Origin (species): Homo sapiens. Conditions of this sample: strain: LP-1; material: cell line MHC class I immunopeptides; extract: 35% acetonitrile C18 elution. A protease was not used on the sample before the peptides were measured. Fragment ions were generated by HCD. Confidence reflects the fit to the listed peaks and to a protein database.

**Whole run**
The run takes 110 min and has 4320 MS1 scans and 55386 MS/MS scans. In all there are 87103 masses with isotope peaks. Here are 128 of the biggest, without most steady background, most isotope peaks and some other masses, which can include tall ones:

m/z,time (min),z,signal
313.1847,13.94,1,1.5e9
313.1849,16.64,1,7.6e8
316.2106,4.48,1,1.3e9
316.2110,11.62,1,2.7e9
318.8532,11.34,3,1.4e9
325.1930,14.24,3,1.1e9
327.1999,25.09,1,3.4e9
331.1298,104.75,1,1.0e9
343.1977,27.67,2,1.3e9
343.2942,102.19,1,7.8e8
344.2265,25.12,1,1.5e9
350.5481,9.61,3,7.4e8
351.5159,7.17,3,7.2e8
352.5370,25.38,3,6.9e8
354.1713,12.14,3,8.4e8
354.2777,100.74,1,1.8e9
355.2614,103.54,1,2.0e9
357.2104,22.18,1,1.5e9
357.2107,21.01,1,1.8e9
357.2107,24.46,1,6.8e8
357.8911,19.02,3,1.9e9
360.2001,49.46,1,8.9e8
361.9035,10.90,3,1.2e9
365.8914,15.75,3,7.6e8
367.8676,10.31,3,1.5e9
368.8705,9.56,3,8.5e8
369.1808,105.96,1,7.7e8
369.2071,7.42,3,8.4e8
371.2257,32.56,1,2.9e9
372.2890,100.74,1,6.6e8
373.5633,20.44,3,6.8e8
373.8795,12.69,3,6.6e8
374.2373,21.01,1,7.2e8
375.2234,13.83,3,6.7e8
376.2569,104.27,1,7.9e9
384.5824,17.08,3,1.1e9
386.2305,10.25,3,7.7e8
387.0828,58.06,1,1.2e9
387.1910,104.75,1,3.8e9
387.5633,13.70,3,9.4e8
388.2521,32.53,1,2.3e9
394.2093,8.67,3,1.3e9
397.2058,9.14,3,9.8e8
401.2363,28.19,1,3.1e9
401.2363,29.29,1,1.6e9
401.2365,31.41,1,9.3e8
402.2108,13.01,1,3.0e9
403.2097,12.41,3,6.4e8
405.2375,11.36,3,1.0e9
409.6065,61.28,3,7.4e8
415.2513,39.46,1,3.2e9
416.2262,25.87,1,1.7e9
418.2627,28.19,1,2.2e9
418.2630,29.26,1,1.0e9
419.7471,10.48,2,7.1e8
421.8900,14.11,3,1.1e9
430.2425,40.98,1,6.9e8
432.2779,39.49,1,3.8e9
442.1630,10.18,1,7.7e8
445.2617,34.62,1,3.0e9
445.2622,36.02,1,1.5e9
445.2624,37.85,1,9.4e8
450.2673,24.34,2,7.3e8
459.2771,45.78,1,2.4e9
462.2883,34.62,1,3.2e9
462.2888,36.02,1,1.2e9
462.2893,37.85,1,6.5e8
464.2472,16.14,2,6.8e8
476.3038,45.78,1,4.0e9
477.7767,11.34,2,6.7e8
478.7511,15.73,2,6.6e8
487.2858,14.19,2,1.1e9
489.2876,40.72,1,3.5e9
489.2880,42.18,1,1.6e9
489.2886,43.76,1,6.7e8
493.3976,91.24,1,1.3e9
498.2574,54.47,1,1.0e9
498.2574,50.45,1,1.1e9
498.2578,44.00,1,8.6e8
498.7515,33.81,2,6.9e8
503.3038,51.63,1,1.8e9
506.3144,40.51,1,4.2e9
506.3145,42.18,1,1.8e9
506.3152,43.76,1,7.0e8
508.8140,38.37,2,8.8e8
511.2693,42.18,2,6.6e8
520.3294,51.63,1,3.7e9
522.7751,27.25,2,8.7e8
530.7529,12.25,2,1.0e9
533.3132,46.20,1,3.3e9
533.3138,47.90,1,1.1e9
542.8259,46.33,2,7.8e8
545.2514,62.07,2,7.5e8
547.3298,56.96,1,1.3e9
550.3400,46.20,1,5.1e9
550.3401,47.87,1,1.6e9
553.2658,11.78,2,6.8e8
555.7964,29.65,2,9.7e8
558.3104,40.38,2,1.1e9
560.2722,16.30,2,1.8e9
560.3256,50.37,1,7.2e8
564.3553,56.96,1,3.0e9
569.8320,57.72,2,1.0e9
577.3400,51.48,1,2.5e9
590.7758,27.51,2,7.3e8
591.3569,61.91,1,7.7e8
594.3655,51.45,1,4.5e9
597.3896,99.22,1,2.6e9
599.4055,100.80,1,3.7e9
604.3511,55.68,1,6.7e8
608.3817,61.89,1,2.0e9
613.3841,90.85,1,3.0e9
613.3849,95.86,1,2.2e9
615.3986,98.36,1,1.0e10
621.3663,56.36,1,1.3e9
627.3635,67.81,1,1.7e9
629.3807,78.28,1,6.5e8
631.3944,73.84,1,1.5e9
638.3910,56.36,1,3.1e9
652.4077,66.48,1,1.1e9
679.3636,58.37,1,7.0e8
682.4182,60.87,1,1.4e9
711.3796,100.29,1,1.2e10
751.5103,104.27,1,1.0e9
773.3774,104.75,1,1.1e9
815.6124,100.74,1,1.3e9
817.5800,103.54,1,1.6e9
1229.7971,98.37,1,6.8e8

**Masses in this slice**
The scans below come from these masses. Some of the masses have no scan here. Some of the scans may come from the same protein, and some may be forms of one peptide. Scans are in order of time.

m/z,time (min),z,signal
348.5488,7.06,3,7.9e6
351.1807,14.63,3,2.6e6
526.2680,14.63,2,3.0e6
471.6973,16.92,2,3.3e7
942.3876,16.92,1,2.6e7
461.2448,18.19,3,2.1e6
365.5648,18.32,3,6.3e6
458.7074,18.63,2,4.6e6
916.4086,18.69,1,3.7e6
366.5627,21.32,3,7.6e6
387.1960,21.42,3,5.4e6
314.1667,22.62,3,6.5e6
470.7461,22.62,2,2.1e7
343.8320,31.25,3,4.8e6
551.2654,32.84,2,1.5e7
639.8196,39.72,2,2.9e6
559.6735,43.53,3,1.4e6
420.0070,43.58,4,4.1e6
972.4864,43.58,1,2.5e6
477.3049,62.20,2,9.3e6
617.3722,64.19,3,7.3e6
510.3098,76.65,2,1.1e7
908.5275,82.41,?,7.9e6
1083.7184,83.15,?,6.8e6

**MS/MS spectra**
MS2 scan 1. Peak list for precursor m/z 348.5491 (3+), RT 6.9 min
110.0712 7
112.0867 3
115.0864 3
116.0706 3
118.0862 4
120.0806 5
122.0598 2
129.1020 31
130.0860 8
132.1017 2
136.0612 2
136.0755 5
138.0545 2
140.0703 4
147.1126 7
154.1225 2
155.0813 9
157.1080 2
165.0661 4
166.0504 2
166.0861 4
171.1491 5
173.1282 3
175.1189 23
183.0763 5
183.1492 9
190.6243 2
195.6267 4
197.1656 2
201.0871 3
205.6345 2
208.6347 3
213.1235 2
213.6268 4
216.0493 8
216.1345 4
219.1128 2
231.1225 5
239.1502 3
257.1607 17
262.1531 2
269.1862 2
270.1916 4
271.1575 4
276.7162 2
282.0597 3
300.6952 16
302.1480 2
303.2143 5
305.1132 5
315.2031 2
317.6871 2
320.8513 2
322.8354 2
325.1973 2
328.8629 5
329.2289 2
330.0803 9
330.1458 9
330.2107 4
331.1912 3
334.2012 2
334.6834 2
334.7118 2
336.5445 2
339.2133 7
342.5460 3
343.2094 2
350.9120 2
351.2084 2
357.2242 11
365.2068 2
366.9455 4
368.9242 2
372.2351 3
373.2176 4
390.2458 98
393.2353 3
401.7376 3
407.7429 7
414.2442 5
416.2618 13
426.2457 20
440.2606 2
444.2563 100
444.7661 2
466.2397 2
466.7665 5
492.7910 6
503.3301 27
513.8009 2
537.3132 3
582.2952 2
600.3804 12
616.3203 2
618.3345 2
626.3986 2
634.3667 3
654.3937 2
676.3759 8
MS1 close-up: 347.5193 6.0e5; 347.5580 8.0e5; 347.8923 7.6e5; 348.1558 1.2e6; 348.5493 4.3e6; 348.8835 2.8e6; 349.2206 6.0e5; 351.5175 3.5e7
What each peak is:
y1+ 175.1189
y2+ 303.2143
y3+ 390.2458
y3++ 195.6267
y4+ 503.3301
y5+ 600.3804
y5++ 300.6952
b2+ 270.1916
b3+ 357.2242
b4+ 444.2563
b5++ 271.1575
b6+ 654.3937
y1-H2O+ 157.1080
y3-H2O+ 372.2351
y3-NH3+ 373.2176
b3-H2O+ 339.2133
b4-H2O+ 426.2457
b4-H2O++ 213.6268
b5-H2O++ 262.1531
a3+ 329.2289
a4+ 416.2618
a6+ 626.3986
p-H2O+++ 342.5460
int SK 216.1345
Imm-R-NH3 112.0867
ID: RLSSPISKR - secure
From: BRCA1-associated RING domain protein 1 (BARD1, Q99728)

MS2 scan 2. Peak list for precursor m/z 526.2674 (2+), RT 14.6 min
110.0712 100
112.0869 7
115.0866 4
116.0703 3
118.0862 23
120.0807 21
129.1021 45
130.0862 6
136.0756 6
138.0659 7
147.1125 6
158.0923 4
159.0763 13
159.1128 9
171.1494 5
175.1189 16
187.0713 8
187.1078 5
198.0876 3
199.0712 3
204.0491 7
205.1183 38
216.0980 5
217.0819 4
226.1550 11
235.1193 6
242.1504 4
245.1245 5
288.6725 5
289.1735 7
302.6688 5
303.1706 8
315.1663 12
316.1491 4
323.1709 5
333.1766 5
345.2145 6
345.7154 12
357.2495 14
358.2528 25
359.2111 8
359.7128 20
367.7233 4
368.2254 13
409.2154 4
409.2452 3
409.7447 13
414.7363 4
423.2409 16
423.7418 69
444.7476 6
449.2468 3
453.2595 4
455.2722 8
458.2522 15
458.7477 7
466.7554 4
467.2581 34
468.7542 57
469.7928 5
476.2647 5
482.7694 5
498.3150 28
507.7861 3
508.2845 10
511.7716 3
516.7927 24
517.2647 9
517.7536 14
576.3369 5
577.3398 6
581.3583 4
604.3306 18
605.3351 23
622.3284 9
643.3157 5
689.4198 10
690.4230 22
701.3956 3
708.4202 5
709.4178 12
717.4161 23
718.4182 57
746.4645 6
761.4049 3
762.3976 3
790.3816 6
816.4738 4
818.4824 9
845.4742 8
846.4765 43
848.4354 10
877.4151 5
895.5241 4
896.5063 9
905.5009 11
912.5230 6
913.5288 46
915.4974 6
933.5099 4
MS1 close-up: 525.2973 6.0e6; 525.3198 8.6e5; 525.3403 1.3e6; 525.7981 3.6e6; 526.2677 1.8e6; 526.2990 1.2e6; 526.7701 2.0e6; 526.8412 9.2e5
What each peak is:
y1+ 175.1189
y3+ 409.2154
y4+ 508.2845
y5+ 622.3284
y8++ 468.7542
b2+ 187.0713
b6+ 643.3157
b7+ 790.3816
b8+ 877.4151
y1-NH3+ 158.0923
y2-NH3+ 245.1245
y6-NH3+ 761.4049
y7-NH3+ 848.4354
a2+ 159.0763
p-H2O++ 517.2647
p-NH3++ 517.7536
Imm-R-NH3 112.0869
Imm-F 120.0807
ID: DASRNVFSR - secure
From: Capping protein, Arp2/3 and myosin-I linker protein 2 (CARMIL2, Q6F5E8)
Likely co-fragmented peptide: HPRGGVIQSV, 2+, precursor 525.30. Ions: y1+ 118.0862, y2+ 205.1183, b2+ 235.1193, y3+ 333.1766, b6+ 604.3306, b7+ 717.4161, b8+ 845.4742, y9+ 912.5230

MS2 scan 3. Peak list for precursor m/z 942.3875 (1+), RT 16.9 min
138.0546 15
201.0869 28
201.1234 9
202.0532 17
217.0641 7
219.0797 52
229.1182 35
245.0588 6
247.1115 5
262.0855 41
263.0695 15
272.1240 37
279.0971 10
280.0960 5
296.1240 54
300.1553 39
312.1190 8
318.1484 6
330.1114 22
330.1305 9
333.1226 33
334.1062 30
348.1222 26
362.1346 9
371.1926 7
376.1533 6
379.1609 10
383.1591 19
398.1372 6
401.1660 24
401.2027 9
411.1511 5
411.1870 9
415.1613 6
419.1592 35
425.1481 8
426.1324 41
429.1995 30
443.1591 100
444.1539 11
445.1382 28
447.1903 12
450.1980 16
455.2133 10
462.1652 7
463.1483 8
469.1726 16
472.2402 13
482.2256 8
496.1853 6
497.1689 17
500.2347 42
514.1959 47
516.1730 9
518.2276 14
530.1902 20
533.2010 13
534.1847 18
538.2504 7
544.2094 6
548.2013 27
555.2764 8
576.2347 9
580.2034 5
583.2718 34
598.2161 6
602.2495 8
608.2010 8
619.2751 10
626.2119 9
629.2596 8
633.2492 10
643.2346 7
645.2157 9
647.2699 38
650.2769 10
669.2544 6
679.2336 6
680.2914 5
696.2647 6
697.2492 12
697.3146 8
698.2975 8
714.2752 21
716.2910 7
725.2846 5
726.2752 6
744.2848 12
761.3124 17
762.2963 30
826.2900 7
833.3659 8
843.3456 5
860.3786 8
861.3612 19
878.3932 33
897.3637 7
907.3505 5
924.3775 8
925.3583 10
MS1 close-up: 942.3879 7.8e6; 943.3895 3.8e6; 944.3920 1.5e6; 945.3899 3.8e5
What each peak is:
y2+ 296.1240
y3+ 443.1591
y4+ 514.1959
y5+ 643.2346
y6+ 714.2752
b2+ 229.1182
b3+ 300.1553
b4+ 429.1995
b5+ 500.2347
b6+ 647.2699
b7+ 761.3124
y3-CH4SO+ 379.1609
y3-H2O+ 425.1481
y4-CH4SO+ 450.1980
y4-H2O+ 496.1853
y4-NH3+ 497.1689
y5-NH3+ 626.2119
y6-CH4SO+ 650.2769
y6-H2O+ 696.2647
y6-NH3+ 697.2492
y7-NH3+ 826.2900
b4-H2O+ 411.1870
b5-H2O+ 482.2256
b6-CH4SO+ 583.2718
b6-H2O+ 629.2596
b7-CH4SO+ 697.3146
b7-NH3+ 744.2848
a2+ 201.1234
a4+ 401.2027
a5+ 472.2402
a6+ 619.2751
p-CH4SO+ 878.3932
p-H2O+ 924.3775
p-NH3+ 925.3583
int AEA 272.1240
int EAE-H2O 312.1190
int EAM[+15.9949]-H2O 330.1114
int EAE 330.1305
int AM[+15.9949]N 333.1226
int EAM[+15.9949] 348.1222
int EAEA 401.1660
int AEAM[+15.9949] 419.1592
int EAM[+15.9949]N 462.1652
ID: VEAEAM[+15.9949]NY - secure
From: Nucleophosmin (NPM1, P06748)

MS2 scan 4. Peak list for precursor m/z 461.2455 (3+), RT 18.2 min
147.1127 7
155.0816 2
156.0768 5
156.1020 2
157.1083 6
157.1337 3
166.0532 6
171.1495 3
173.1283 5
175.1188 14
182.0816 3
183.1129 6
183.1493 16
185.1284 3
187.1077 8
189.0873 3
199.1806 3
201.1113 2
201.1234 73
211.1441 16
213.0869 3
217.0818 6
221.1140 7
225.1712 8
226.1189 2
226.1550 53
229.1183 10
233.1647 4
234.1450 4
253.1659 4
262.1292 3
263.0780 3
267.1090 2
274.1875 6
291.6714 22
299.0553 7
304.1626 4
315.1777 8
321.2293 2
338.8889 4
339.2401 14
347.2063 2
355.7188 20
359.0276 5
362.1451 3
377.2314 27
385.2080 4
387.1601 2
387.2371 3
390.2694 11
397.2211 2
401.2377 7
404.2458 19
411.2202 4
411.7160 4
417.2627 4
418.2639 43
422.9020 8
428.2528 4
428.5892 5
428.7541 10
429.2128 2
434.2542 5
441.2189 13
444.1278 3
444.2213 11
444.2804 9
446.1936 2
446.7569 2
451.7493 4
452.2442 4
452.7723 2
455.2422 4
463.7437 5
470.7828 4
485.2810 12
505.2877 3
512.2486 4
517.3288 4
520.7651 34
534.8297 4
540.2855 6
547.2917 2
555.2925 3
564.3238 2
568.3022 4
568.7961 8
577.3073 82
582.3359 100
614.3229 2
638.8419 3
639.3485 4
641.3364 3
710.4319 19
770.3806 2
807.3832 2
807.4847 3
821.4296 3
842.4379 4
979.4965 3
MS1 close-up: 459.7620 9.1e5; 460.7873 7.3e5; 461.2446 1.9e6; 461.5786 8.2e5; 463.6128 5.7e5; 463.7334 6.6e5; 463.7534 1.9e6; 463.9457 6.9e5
What each peak is:
y1+ 175.1188
y2+ 304.1626
y3+ 441.2189
y3++ 221.1140
y4+ 540.2855
y5+ 641.3364
y6+ 770.3806
y7++ 463.7437
y8++ 520.7651
y9++ 577.3073
y9+++ 385.2080
y10+++ 422.9020
b2+ 229.1183
b7+ 842.4379
y1-H2O+ 157.1083
y8-NH3++ 512.2486
y9-H2O++ 568.3022
y9-NH3++ 568.7961
a2+ 201.1234
p-H2O+++ 455.2422
ID: DLINRETVHER - secure
From: PPP2R1A-PPP2R2A-interacting phosphatase regulator 1 (PABIR1, Q96E09)

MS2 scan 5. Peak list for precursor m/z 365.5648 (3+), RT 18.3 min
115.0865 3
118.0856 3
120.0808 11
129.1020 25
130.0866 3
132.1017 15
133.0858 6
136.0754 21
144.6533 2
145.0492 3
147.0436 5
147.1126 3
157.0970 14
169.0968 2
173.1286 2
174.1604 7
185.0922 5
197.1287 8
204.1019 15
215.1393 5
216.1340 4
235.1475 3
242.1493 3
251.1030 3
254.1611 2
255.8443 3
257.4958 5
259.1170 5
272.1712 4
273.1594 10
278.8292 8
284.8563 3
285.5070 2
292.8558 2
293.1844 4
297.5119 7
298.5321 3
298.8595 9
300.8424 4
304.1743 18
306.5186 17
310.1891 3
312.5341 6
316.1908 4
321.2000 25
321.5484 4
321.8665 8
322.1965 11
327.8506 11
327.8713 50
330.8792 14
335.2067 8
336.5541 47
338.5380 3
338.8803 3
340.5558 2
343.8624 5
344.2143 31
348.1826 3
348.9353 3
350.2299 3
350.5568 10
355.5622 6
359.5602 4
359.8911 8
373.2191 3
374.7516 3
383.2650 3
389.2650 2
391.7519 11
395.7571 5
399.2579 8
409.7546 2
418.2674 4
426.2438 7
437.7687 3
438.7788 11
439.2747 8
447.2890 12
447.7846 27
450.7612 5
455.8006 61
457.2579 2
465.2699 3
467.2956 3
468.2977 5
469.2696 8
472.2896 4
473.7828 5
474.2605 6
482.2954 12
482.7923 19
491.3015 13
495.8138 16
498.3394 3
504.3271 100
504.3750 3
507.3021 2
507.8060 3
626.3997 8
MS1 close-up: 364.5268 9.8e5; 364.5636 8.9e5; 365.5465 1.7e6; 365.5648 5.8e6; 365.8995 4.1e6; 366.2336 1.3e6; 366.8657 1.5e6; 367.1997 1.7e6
What each peak is:
y1+ 132.1017
y5+ 626.3997
y6++ 391.7519
y7++ 455.8006
y8++ 504.3271
y8+++ 336.5541
b2+ 185.0922
b3++ 157.0970
b4++ 235.1475
b7++ 418.2674
b8++ 482.2954
y2-H2O+ 242.1493
y7-NH3++ 447.2890
y8-NH3++ 495.8138
b7-NH3++ 409.7546
b8-NH3++ 473.7828
p-H2O+++ 359.5602
p-NH3+++ 359.8911
ID: SPKRPRLQL - secure
From: Proline-rich protein 14 (PRR14, Q9BWN1)

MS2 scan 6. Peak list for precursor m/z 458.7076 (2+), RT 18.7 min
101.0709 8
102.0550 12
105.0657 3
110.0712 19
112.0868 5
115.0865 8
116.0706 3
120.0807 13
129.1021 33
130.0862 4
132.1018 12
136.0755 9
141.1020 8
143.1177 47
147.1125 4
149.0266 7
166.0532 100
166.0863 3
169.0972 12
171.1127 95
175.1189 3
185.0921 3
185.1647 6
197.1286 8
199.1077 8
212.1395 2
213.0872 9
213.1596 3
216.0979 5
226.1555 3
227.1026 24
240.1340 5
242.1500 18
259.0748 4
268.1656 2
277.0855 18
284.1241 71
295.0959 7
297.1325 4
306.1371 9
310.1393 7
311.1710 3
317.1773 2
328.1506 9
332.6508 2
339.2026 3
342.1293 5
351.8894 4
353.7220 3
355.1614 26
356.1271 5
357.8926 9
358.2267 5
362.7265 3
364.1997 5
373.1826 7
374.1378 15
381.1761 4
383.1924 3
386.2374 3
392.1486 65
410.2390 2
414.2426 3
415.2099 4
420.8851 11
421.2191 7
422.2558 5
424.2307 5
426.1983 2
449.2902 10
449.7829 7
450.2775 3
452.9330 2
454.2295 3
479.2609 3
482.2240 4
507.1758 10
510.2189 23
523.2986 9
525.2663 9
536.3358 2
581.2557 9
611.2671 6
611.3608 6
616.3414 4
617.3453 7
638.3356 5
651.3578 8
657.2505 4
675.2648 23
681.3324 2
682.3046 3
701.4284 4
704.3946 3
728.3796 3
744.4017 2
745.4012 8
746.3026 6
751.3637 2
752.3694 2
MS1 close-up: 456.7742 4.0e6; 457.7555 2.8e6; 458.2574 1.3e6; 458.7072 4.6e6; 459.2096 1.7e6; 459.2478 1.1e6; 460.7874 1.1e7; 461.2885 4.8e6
What each peak is:
y1+ 166.0532
y2+ 295.0959
y3+ 392.1486
y4+ 507.1758
y6+ 675.2648
y7+ 746.3026
b2+ 171.1127
b3+ 242.1500
b4+ 339.2026
b5+ 410.2390
b6+ 525.2663
b8+ 751.3637
y2-H2O+ 277.0855
y3-CH4SO+ 328.1506
y3-H2O+ 374.1378
y6-CH4SO+ 611.2671
y6-H2O+ 657.2505
y7-CH4SO+ 682.3046
a2+ 143.1177
int AP-CO 141.1020
int AP 169.0972
int DP-CO 185.0921
int PE-CO 199.1077
int DP 213.0872
int PE 227.1026
int AAP 240.1340
int PAD 284.1241
int AAPA 311.1710
int DPE 342.1293
int APAD 355.1614
int PADP 381.1761
int PADPE 510.2189
Imm-E 102.0550
ID: VAAPADPEM[+15.9949] - secure
From: Bcl-2 homologous antagonist/killer (BAK1, Q16611)

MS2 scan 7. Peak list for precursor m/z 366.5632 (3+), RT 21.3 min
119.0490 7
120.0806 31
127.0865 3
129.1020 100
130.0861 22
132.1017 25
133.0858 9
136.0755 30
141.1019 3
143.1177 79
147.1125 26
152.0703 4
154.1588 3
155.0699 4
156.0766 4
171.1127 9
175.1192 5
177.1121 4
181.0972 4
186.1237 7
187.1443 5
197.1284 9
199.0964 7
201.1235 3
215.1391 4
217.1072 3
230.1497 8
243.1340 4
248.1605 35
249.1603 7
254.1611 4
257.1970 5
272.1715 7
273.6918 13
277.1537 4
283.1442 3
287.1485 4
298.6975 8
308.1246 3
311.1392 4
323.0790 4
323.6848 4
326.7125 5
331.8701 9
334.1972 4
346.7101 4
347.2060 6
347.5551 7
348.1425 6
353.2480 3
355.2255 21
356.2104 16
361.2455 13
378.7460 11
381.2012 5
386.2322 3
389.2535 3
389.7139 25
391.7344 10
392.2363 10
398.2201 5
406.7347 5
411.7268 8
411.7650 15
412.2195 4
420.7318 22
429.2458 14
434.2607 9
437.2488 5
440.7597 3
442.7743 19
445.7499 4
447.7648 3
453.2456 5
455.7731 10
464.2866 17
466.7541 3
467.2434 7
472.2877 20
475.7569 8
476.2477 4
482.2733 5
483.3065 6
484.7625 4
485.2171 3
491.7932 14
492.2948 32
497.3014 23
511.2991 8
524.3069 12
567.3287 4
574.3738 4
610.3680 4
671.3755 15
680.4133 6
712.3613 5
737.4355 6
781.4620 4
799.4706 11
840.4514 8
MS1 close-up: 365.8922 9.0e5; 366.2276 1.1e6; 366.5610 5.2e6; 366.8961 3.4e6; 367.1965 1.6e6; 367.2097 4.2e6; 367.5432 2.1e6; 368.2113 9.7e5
What each peak is:
y1+ 147.1125
y2+ 248.1605
y3+ 361.2455
y4+ 524.3069
y5+ 671.3755
y6+ 799.4706
y7++ 464.2866
y8+++ 347.5551
b2+ 171.1127
b5+ 574.3738
b6+ 737.4355
y1-H2O+ 129.1020
y1-NH3+ 130.0861
y2-H2O+ 230.1497
y6-H2O+ 781.4620
y7-NH3++ 455.7731
b3-H2O++ 141.1019
a2+ 143.1177
int KKFY 567.3287
Imm-F 120.0806
Imm-Y 136.0755
ID: GLKKFYITK - secure
From: Alkyldihydroxyacetonephosphate synthase, peroxisomal (AGPS, O00116)

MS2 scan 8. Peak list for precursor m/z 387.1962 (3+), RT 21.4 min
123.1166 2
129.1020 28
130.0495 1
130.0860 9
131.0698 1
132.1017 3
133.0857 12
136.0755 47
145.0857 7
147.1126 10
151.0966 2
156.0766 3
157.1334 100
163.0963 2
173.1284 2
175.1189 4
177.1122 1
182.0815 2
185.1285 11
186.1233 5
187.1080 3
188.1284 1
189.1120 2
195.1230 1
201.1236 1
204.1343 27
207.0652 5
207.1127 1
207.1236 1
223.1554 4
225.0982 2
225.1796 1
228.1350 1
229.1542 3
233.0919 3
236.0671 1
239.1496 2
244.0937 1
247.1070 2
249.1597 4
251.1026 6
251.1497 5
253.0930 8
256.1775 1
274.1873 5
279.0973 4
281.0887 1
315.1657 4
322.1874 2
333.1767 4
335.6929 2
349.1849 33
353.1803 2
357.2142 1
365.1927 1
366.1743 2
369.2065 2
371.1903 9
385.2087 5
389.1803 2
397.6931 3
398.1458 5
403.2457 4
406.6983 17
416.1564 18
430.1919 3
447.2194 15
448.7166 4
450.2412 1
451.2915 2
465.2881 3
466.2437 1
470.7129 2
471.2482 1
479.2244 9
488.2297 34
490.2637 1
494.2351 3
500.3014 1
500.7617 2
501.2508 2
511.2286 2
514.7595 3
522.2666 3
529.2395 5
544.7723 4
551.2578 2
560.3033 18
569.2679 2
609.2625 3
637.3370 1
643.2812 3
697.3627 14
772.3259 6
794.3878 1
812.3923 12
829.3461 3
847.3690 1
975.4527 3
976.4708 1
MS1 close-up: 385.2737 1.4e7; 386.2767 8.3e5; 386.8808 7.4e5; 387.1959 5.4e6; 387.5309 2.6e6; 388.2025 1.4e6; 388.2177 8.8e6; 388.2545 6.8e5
What each peak is:
y1+ 147.1126
y2+ 204.1343
y3+ 333.1767
y4+ 447.2194
y5+ 560.3033
y6+ 697.3627
y6++ 349.1849
y7+ 812.3923
y7++ 406.6983
y8+ 975.4527
y8++ 488.2297
y9++ 544.7723
b2+ 185.1285
y1-H2O+ 129.1020
y1-NH3+ 130.0860
y2-H2O+ 186.1233
y2-NH3+ 187.1080
y3-H2O+ 315.1657
y4-NH3+ 430.1919
y7-H2O++ 397.6931
y8-H2O++ 479.2244
a2+ 157.1334
int HI-CO 223.1554
int DH-CO 225.0982
int IN 228.1350
int NE 244.0937
int YD-CO 251.1026
int HI 251.1497
int DH 253.0930
int YD 279.0973
int HIN 365.1927
int DHI 366.1743
int YDH 416.1564
int HINE 494.2351
int IYDH 529.2395
Imm-Y 136.0755
ID: AIYDHINEGK - secure
From: Cytochrome b-c1 complex subunit 9 (UQCR10, Q9UDW1)

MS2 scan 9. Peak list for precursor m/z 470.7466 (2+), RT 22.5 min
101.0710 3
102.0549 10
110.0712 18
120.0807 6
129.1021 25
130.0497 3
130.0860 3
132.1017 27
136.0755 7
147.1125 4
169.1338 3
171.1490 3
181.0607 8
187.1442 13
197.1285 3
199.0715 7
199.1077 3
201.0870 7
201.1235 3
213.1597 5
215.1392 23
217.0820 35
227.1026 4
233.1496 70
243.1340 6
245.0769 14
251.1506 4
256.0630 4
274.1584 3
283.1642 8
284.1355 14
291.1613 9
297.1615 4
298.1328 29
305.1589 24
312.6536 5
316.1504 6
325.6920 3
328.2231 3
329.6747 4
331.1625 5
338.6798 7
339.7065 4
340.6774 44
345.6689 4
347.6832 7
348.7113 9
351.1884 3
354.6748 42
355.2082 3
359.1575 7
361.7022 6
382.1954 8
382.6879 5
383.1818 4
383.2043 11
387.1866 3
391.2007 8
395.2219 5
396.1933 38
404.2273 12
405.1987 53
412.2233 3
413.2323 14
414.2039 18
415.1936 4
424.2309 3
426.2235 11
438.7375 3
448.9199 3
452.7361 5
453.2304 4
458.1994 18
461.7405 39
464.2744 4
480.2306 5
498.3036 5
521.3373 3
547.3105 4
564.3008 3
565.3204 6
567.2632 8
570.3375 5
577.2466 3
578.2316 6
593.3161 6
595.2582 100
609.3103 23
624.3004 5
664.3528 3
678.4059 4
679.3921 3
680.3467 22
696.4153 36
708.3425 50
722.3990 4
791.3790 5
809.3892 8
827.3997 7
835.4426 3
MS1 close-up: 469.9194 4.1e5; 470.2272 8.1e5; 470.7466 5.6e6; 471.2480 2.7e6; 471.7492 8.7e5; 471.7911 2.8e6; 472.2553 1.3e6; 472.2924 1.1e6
What each peak is:
y1+ 132.1017
y2+ 233.1496
y6+ 696.4153
y6++ 348.7113
y7++ 413.2323
b2+ 245.0769
b4+ 458.1994
b5+ 595.2582
b5++ 298.1328
b6+ 708.3425
b6++ 354.6748
b7+ 809.3892
b7++ 405.1987
y2-H2O+ 215.1392
y3-H2O+ 328.2231
y6-H2O+ 678.4059
y6-NH3+ 679.3921
y6-H2O++ 339.7065
y7-H2O++ 404.2273
b5-H2O+ 577.2466
b5-NH3+ 578.2316
b6-H2O++ 345.6689
b7-H2O+ 791.3790
b7-H2O++ 396.1933
a2+ 217.0820
a5+ 567.2632
a6+ 680.3467
p-H2O++ 461.7405
int HL 251.1506
int GRH 351.1884
int GRHL 464.2744
int EGRH 480.2306
Imm-E 102.0549
Imm-H 110.0712
ID: DEGRHLTL - secure
From: Roquin-2 (RC3H2, Q9HBD1)

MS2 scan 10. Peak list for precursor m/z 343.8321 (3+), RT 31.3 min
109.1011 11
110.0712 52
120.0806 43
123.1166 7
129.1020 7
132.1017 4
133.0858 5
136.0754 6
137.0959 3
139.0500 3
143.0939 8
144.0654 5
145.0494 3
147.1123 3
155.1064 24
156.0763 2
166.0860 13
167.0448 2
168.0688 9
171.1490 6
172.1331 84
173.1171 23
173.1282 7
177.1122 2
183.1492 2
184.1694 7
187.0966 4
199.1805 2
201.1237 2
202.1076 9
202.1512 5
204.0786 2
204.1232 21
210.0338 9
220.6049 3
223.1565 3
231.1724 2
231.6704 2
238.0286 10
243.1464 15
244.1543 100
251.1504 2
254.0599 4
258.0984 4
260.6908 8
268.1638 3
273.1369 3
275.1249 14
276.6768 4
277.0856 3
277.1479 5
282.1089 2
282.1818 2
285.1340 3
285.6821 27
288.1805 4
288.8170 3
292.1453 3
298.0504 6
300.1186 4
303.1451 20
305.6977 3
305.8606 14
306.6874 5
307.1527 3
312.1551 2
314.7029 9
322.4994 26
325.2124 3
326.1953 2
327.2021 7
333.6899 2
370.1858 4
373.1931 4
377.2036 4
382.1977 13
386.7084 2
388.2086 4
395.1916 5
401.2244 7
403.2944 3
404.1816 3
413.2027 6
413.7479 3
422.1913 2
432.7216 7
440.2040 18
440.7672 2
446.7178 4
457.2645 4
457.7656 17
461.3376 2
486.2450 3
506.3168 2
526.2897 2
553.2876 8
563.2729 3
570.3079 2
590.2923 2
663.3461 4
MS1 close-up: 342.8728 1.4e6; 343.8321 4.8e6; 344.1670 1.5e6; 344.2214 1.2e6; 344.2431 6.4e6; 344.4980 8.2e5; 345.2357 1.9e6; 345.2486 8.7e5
What each peak is:
y1+ 166.0860
y2+ 303.1451
y3+ 440.2040
y3++ 220.6049
y4+ 553.2876
y4++ 277.1479
y5++ 333.6899
y6++ 377.2036
b2+ 277.0856
y2-H2O+ 285.1340
y3-H2O+ 422.1913
y7-H2O++ 432.7216
b3-CH4SO+ 300.1186
b4-CH4SO+ 413.2027
b5-CH4SO+ 526.2897
b6-CH4SO+ 663.3461
p-CH4SO+++ 322.4994
int IHH 388.2086
Imm-H 110.0712
Imm-F 120.0806
ID: M[+15.9949]ESLIHHF - secure
From: NADH dehydrogenase [ubiquinone] iron-sulfur protein 2, mitochondrial (NDUFS2, O75306)

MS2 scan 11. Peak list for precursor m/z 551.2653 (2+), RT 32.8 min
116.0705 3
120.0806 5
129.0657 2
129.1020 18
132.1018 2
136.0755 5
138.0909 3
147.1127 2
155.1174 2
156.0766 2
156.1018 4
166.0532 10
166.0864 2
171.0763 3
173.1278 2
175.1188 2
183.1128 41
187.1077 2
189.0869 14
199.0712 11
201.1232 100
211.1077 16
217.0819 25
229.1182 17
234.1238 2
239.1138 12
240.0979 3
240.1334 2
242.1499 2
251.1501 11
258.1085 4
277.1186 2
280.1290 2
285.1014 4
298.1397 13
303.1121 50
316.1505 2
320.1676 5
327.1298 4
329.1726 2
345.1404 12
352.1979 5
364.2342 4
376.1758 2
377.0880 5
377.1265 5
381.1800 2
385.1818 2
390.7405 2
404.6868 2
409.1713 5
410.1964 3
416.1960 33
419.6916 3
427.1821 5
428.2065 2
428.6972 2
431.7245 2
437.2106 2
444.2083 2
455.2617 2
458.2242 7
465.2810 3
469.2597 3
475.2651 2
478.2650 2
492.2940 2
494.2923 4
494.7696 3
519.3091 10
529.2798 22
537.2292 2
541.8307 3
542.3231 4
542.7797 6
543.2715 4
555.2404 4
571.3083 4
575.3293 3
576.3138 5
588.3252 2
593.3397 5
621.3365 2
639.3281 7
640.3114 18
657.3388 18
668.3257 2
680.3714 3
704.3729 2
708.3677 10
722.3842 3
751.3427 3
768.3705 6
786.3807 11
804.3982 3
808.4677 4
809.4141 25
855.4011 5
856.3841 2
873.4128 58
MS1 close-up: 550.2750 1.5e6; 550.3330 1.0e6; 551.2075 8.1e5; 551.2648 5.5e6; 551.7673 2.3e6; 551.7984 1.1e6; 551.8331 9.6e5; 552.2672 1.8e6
What each peak is:
y1+ 166.0532
y2+ 303.1121
y3+ 416.1960
y4+ 529.2798
y5+ 657.3388
y5++ 329.1726
y6+ 786.3807
y7+ 873.4128
y7++ 437.2106
b2+ 229.1182
b3+ 316.1505
y2-CH4SO+ 239.1138
y2-H2O+ 285.1014
y3-CH4SO+ 352.1979
y4-CH4SO+ 465.2810
y5-CH4SO+ 593.3397
y5-NH3+ 640.3114
y6-CH4SO+ 722.3842
y6-H2O+ 768.3705
y6-NH3++ 385.1818
y7-CH4SO+ 809.4141
y7-H2O+ 855.4011
y7-NH3+ 856.3841
y7-H2O++ 428.2065
y7-NH3++ 428.6972
b2-H2O+ 211.1077
b3-H2O+ 298.1397
b4-H2O+ 427.1821
b5-H2O+ 555.2404
b6-H2O+ 668.3257
a2+ 201.1232
int VS 187.1077
int SE-CO 189.0869
int SE-H2O 199.0712
int SE 217.0819
int EQ-H2O 240.0979
int QI 242.1499
int LH 251.1501
int EQ 258.1085
int SEQ-H2O 327.1298
int SEQ 345.1404
int ILH 364.2342
int VSEQ 444.2083
int SEQI 458.2242
int QILH 492.2940
ID: EVSEQILHM[+15.9949] - secure
From: Capping protein, Arp2/3 and myosin-I linker protein 2 (CARMIL2, Q6F5E8)

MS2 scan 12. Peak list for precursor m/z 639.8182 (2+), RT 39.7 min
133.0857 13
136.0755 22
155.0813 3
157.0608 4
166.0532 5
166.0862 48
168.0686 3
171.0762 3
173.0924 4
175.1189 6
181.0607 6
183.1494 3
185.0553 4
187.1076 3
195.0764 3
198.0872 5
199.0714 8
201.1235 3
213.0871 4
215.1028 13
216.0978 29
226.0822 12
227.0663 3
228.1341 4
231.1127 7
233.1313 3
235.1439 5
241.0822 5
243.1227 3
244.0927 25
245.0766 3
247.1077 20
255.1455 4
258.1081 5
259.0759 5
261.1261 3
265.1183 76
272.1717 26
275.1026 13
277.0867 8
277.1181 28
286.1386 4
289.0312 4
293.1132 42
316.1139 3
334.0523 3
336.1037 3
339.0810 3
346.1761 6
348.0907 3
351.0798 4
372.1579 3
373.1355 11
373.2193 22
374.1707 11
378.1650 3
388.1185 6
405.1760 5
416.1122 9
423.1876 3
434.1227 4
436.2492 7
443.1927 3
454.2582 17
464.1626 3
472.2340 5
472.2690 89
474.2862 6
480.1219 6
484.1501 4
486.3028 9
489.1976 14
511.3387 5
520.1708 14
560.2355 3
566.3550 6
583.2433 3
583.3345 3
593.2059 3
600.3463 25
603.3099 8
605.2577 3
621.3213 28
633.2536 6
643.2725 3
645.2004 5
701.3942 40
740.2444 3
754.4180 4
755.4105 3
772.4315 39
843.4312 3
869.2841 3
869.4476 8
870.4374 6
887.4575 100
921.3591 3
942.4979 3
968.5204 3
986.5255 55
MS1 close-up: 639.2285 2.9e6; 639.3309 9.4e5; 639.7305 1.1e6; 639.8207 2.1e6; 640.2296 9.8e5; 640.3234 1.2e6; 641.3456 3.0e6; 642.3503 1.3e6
What each peak is:
y1+ 175.1189
y2+ 272.1717
y3+ 373.2193
y4+ 486.3028
y5+ 600.3463
y6+ 701.3942
y7+ 772.4315
y8+ 887.4575
y9+ 986.5255
b2+ 293.1132
y2-NH3+ 255.1455
y7-H2O+ 754.4180
y7-NH3+ 755.4105
y8-H2O+ 869.4476
y8-NH3+ 870.4374
y9-H2O+ 968.5204
b2-H2O+ 275.1026
b3-H2O+ 374.1707
b4-H2O+ 489.1976
b5-H2O+ 560.2355
a2+ 265.1183
int AT-H2O 155.0813
int AT 173.0924
int VD-CO 187.1076
int TN-H2O 198.0872
int VD 215.1028
int TN 216.0978
int NL 228.1341
int VDA 286.1386
int YVD 378.1650
Imm-Y 136.0755
ID: EYVDATNLTPR - secure
From: Beta-hexosaminidase subunit beta (HEXB, P07686)

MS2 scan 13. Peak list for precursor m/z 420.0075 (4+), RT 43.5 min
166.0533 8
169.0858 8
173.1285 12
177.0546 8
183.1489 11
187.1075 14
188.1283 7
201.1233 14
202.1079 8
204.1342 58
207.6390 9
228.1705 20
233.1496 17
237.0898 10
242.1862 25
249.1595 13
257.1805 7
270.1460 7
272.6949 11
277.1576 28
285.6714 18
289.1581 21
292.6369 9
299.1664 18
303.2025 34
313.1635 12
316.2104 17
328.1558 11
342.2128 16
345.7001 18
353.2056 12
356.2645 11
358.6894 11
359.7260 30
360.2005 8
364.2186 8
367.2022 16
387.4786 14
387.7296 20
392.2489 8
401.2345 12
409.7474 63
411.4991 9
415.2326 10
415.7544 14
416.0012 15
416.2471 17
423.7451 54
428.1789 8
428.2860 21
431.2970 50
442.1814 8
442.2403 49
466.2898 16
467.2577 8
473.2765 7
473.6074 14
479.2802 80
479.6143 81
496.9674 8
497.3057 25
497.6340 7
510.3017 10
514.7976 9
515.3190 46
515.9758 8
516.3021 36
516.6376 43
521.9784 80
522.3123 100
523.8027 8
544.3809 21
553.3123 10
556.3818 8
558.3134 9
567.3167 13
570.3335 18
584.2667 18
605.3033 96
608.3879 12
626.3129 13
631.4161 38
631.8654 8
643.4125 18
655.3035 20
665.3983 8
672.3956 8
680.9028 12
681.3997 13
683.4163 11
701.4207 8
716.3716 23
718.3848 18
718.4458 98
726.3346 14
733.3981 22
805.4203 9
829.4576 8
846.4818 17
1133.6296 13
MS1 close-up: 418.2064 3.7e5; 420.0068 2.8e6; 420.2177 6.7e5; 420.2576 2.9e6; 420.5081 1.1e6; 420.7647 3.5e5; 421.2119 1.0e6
What each peak is:
y2+ 204.1342
y3+ 303.2025
y4+ 431.2970
y5+ 544.3809
y5++ 272.6949
y6+ 631.4161
y6++ 316.2104
y7+ 718.4458
y7++ 359.7260
y13+++ 479.2802
y14+++ 521.9784
b2+ 242.1862
b6+ 683.4163
b6++ 342.2128
b7+ 846.4818
b7++ 423.7451
b9++ 523.8027
b10+ 1133.6296
b10++ 567.3167
b11+++ 416.2471
y2-NH3+ 187.1075
y4-NH3++ 207.6390
y7-NH3+ 701.4207
y12-H2O++ 680.9028
b7-NH3+ 829.4576
b7-NH3++ 415.2326
b9-H2O++ 514.7976
b10-H2O++ 558.3134
p-NH3++++ 415.7544
int KVK 356.2645
int SLKV 428.2860
int GRLD 442.2403
p-NH3++++ 13C 416.0012
y13+++ 13C 479.6143
y14+++ 13C 522.3123
y12-H2O++ 13C 681.3997
ID: LKGRLDYLSSLKVKG - secure
From: Amino acid transporter heavy chain SLC3A2 (SLC3A2, P08195)

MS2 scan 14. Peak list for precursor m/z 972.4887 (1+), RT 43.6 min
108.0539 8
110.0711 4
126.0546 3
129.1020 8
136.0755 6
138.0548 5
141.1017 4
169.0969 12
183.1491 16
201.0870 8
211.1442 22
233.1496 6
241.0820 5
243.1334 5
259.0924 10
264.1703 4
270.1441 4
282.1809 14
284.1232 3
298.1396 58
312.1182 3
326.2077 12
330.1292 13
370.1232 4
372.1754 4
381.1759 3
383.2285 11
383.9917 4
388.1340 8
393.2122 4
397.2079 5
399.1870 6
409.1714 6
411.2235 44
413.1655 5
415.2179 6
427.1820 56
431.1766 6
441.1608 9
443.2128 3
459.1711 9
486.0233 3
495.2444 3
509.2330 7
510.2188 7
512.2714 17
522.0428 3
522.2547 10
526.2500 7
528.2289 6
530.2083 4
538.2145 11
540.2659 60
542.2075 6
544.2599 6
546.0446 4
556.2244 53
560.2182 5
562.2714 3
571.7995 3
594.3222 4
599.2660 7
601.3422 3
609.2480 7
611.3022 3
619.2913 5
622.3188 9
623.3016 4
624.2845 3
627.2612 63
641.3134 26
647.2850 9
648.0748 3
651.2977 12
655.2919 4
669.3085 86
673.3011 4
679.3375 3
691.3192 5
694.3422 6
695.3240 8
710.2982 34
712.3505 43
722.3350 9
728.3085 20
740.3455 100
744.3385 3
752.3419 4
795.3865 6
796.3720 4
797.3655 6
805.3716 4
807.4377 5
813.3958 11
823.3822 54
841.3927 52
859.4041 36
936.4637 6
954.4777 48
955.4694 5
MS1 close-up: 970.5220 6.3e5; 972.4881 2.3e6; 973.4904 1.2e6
What each peak is:
y2+ 233.1496
y5+ 562.2714
y6+ 691.3192
y8+ 859.4041
b2+ 211.1442
b3+ 282.1809
b4+ 411.2235
b5+ 540.2659
b6+ 669.3085
b7+ 740.3455
b8+ 841.3927
y4-H2O+ 415.2179
y5-H2O+ 544.2599
y6-H2O+ 673.3011
y7-H2O+ 744.3385
b4-H2O+ 393.2122
b5-H2O+ 522.2547
b6-H2O+ 651.2977
b7-H2O+ 722.3350
b8-H2O+ 823.3822
a2+ 183.1491
a4+ 383.2285
a5+ 512.2714
a6+ 641.3134
a7+ 712.3505
a8+ 813.3958
p-H2O+ 954.4777
p-NH3+ 955.4694
int PA-CO 141.1017
int PA 169.0969
int AE 201.0870
int EE-H2O 241.0820
int EE 259.0924
int PAE 298.1396
int AEE-H2O 312.1182
int AEE 330.1292
int EEE-H2O 370.1232
int EEE 388.1340
int PAEE 427.1820
int EEAT 431.1766
int AEEE 459.1711
int PAEEE 556.2244
int PAEEEA 627.2612
ID: LPAEEEATL - secure
From: Capping protein, Arp2/3 and myosin-I linker protein 2 (CARMIL2, Q6F5E8)

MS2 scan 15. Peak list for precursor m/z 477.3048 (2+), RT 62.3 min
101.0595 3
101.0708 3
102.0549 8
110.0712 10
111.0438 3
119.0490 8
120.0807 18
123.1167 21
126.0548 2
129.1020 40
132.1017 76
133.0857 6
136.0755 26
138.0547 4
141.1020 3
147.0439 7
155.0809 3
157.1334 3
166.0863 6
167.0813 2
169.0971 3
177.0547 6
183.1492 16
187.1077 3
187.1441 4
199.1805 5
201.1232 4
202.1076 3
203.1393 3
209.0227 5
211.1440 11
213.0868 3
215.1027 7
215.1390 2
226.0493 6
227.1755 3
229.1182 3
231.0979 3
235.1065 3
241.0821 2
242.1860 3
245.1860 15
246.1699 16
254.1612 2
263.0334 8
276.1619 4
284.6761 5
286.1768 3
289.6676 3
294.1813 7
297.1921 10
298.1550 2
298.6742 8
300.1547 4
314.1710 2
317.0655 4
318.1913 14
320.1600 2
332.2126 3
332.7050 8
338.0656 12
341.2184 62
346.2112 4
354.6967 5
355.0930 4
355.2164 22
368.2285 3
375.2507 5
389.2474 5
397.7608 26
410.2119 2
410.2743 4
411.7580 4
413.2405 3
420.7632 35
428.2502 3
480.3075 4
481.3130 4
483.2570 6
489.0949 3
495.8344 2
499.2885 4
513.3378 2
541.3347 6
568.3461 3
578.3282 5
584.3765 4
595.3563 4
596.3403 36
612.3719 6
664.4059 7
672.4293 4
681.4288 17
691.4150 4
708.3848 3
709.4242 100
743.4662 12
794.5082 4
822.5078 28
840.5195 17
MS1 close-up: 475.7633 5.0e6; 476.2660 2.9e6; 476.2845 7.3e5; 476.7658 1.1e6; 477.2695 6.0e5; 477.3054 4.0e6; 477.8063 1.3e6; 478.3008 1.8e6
What each peak is:
y1+ 132.1017
y2+ 245.1860
y6+ 672.4293
y7+ 743.4662
y8+ 840.5195
y8++ 420.7632
b2+ 211.1440
b4+ 410.2743
b5+ 481.3130
b6+ 596.3403
b6++ 298.6742
b7+ 709.4242
b7++ 355.2164
b8+ 822.5078
b8++ 411.7580
y2-H2O+ 227.1755
b6-H2O+ 578.3282
b6-H2O++ 289.6676
b7-H2O+ 691.4150
b7-H2O++ 346.2112
a2+ 183.1492
a6+ 568.3461
a7+ 681.4288
a8+ 794.5082
int PA-CO 141.1020
int PA 169.0971
int DL-CO 201.1232
int DL 229.1182
int PAK 297.1921
int ADL 300.1547
int PAKA 368.2285
int ADLL 413.2405
int KADL 428.2502
int PAKAD 483.2570
ID: LPAKADLLL - secure
From: Amino acid transporter heavy chain SLC3A2 (SLC3A2, P08195)

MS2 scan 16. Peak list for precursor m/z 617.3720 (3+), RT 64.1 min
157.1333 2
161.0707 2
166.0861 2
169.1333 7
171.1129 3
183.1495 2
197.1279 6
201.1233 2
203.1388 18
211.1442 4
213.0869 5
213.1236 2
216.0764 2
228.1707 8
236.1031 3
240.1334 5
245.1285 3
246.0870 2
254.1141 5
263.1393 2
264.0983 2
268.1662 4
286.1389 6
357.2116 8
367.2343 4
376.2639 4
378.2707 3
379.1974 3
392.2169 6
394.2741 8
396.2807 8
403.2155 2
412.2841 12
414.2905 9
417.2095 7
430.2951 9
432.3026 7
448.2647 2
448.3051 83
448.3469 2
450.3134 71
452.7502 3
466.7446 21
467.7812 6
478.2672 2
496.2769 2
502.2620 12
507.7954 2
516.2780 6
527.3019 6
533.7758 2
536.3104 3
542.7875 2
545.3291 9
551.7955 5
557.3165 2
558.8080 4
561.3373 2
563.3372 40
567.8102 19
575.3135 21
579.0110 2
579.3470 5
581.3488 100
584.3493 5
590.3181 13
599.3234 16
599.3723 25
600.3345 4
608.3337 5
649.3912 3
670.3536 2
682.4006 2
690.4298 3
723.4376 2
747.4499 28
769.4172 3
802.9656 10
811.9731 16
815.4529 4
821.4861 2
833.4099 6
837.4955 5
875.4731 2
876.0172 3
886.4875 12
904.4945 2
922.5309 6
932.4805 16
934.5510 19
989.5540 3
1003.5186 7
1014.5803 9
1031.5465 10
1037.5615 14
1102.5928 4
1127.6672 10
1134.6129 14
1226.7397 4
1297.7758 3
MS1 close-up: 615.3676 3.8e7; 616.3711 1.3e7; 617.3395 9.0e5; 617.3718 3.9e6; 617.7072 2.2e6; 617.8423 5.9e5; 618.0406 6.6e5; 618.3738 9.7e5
What each peak is:
y2+ 203.1388
y7+ 815.4529
y8+ 886.4875
y9+ 1014.5803
y9++ 507.7954
y10+ 1127.6672
y11+ 1226.7397
y12+ 1297.7758
y12++ 649.3912
y14++ 747.4499
y15++ 811.9731
y16++ 876.0172
y16+++ 584.3493
b2+ 228.1707
b3+ 357.2116
b7+ 723.4376
y15-H2O++ 802.9656
b2-NH3+ 211.1442
b5-NH3+ 536.3104
b5-H2O++ 268.1662
ID: VKEPVAVLKANRVWGAL - secure
From: Beta-hexosaminidase subunit beta (HEXB, P07686)
Likely co-fragmented peptide: VPDTSRIYVAL, 2+, precursor 617.34. Ions: b2+ 197.1279, b7+ 769.4172, y7+ 821.4861, y8+ 922.5309, b8+ 932.4805, b9+ 1031.5465, y9+ 1037.5615, b10+ 1102.5928, y10+ 1134.6129

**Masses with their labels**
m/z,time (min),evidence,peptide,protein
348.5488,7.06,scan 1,RLSSPISKR,BARD1
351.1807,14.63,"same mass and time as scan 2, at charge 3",DASRNVFSR,CARMIL2
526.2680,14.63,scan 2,DASRNVFSR,CARMIL2
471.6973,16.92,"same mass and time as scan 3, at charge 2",VEAEAM[+15.9949]NY,NPM1
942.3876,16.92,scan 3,VEAEAM[+15.9949]NY,NPM1
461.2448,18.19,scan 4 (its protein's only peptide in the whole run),DLINRETVHER,PABIR1 (rests on one peptide)
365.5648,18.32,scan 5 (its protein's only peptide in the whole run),SPKRPRLQL,PRR14 (rests on one peptide)
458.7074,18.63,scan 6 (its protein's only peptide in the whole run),VAAPADPEM[+15.9949],BAK1 (rests on one peptide)
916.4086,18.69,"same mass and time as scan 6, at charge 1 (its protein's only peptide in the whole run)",VAAPADPEM[+15.9949],BAK1 (rests on one peptide)
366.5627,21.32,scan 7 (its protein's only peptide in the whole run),GLKKFYITK,AGPS (rests on one peptide)
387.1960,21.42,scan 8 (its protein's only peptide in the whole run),AIYDHINEGK,UQCR10 (rests on one peptide)
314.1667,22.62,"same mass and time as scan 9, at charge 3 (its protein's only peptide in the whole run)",DEGRHLTL,RC3H2 (rests on one peptide)
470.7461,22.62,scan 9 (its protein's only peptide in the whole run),DEGRHLTL,RC3H2 (rests on one peptide)
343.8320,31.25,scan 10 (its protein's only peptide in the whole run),M[+15.9949]ESLIHHF,NDUFS2 (rests on one peptide)
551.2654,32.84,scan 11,EVSEQILHM[+15.9949],CARMIL2
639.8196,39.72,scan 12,EYVDATNLTPR,HEXB
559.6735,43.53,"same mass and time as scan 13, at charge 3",LKGRLDYLSSLKVKG,SLC3A2
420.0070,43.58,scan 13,LKGRLDYLSSLKVKG,SLC3A2
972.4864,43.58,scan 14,LPAEEEATL,CARMIL2
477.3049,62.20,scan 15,LPAKADLLL,SLC3A2
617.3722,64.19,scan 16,VKEPVAVLKANRVWGAL,HEXB
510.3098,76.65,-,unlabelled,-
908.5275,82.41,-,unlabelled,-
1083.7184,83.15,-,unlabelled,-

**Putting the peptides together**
- Scans 2, 11 and 14: 3 peptides of Capping protein, Arp2/3 and myosin-I linker protein 2 (CARMIL2, Q6F5E8). These scans cover residues 232-240, 436-444 and 1180-1188 of its 1435 residues.
- Scans 12 and 16: 2 peptides of Beta-hexosaminidase subunit beta (HEXB, P07686). These scans cover residues 153-169 and 491-501 of its 556 residues.
- Scans 13 and 15: 2 peptides of Amino acid transporter heavy chain SLC3A2 (SLC3A2, P08195). These scans cover residues 244-258 and 589-597 of its 630 residues.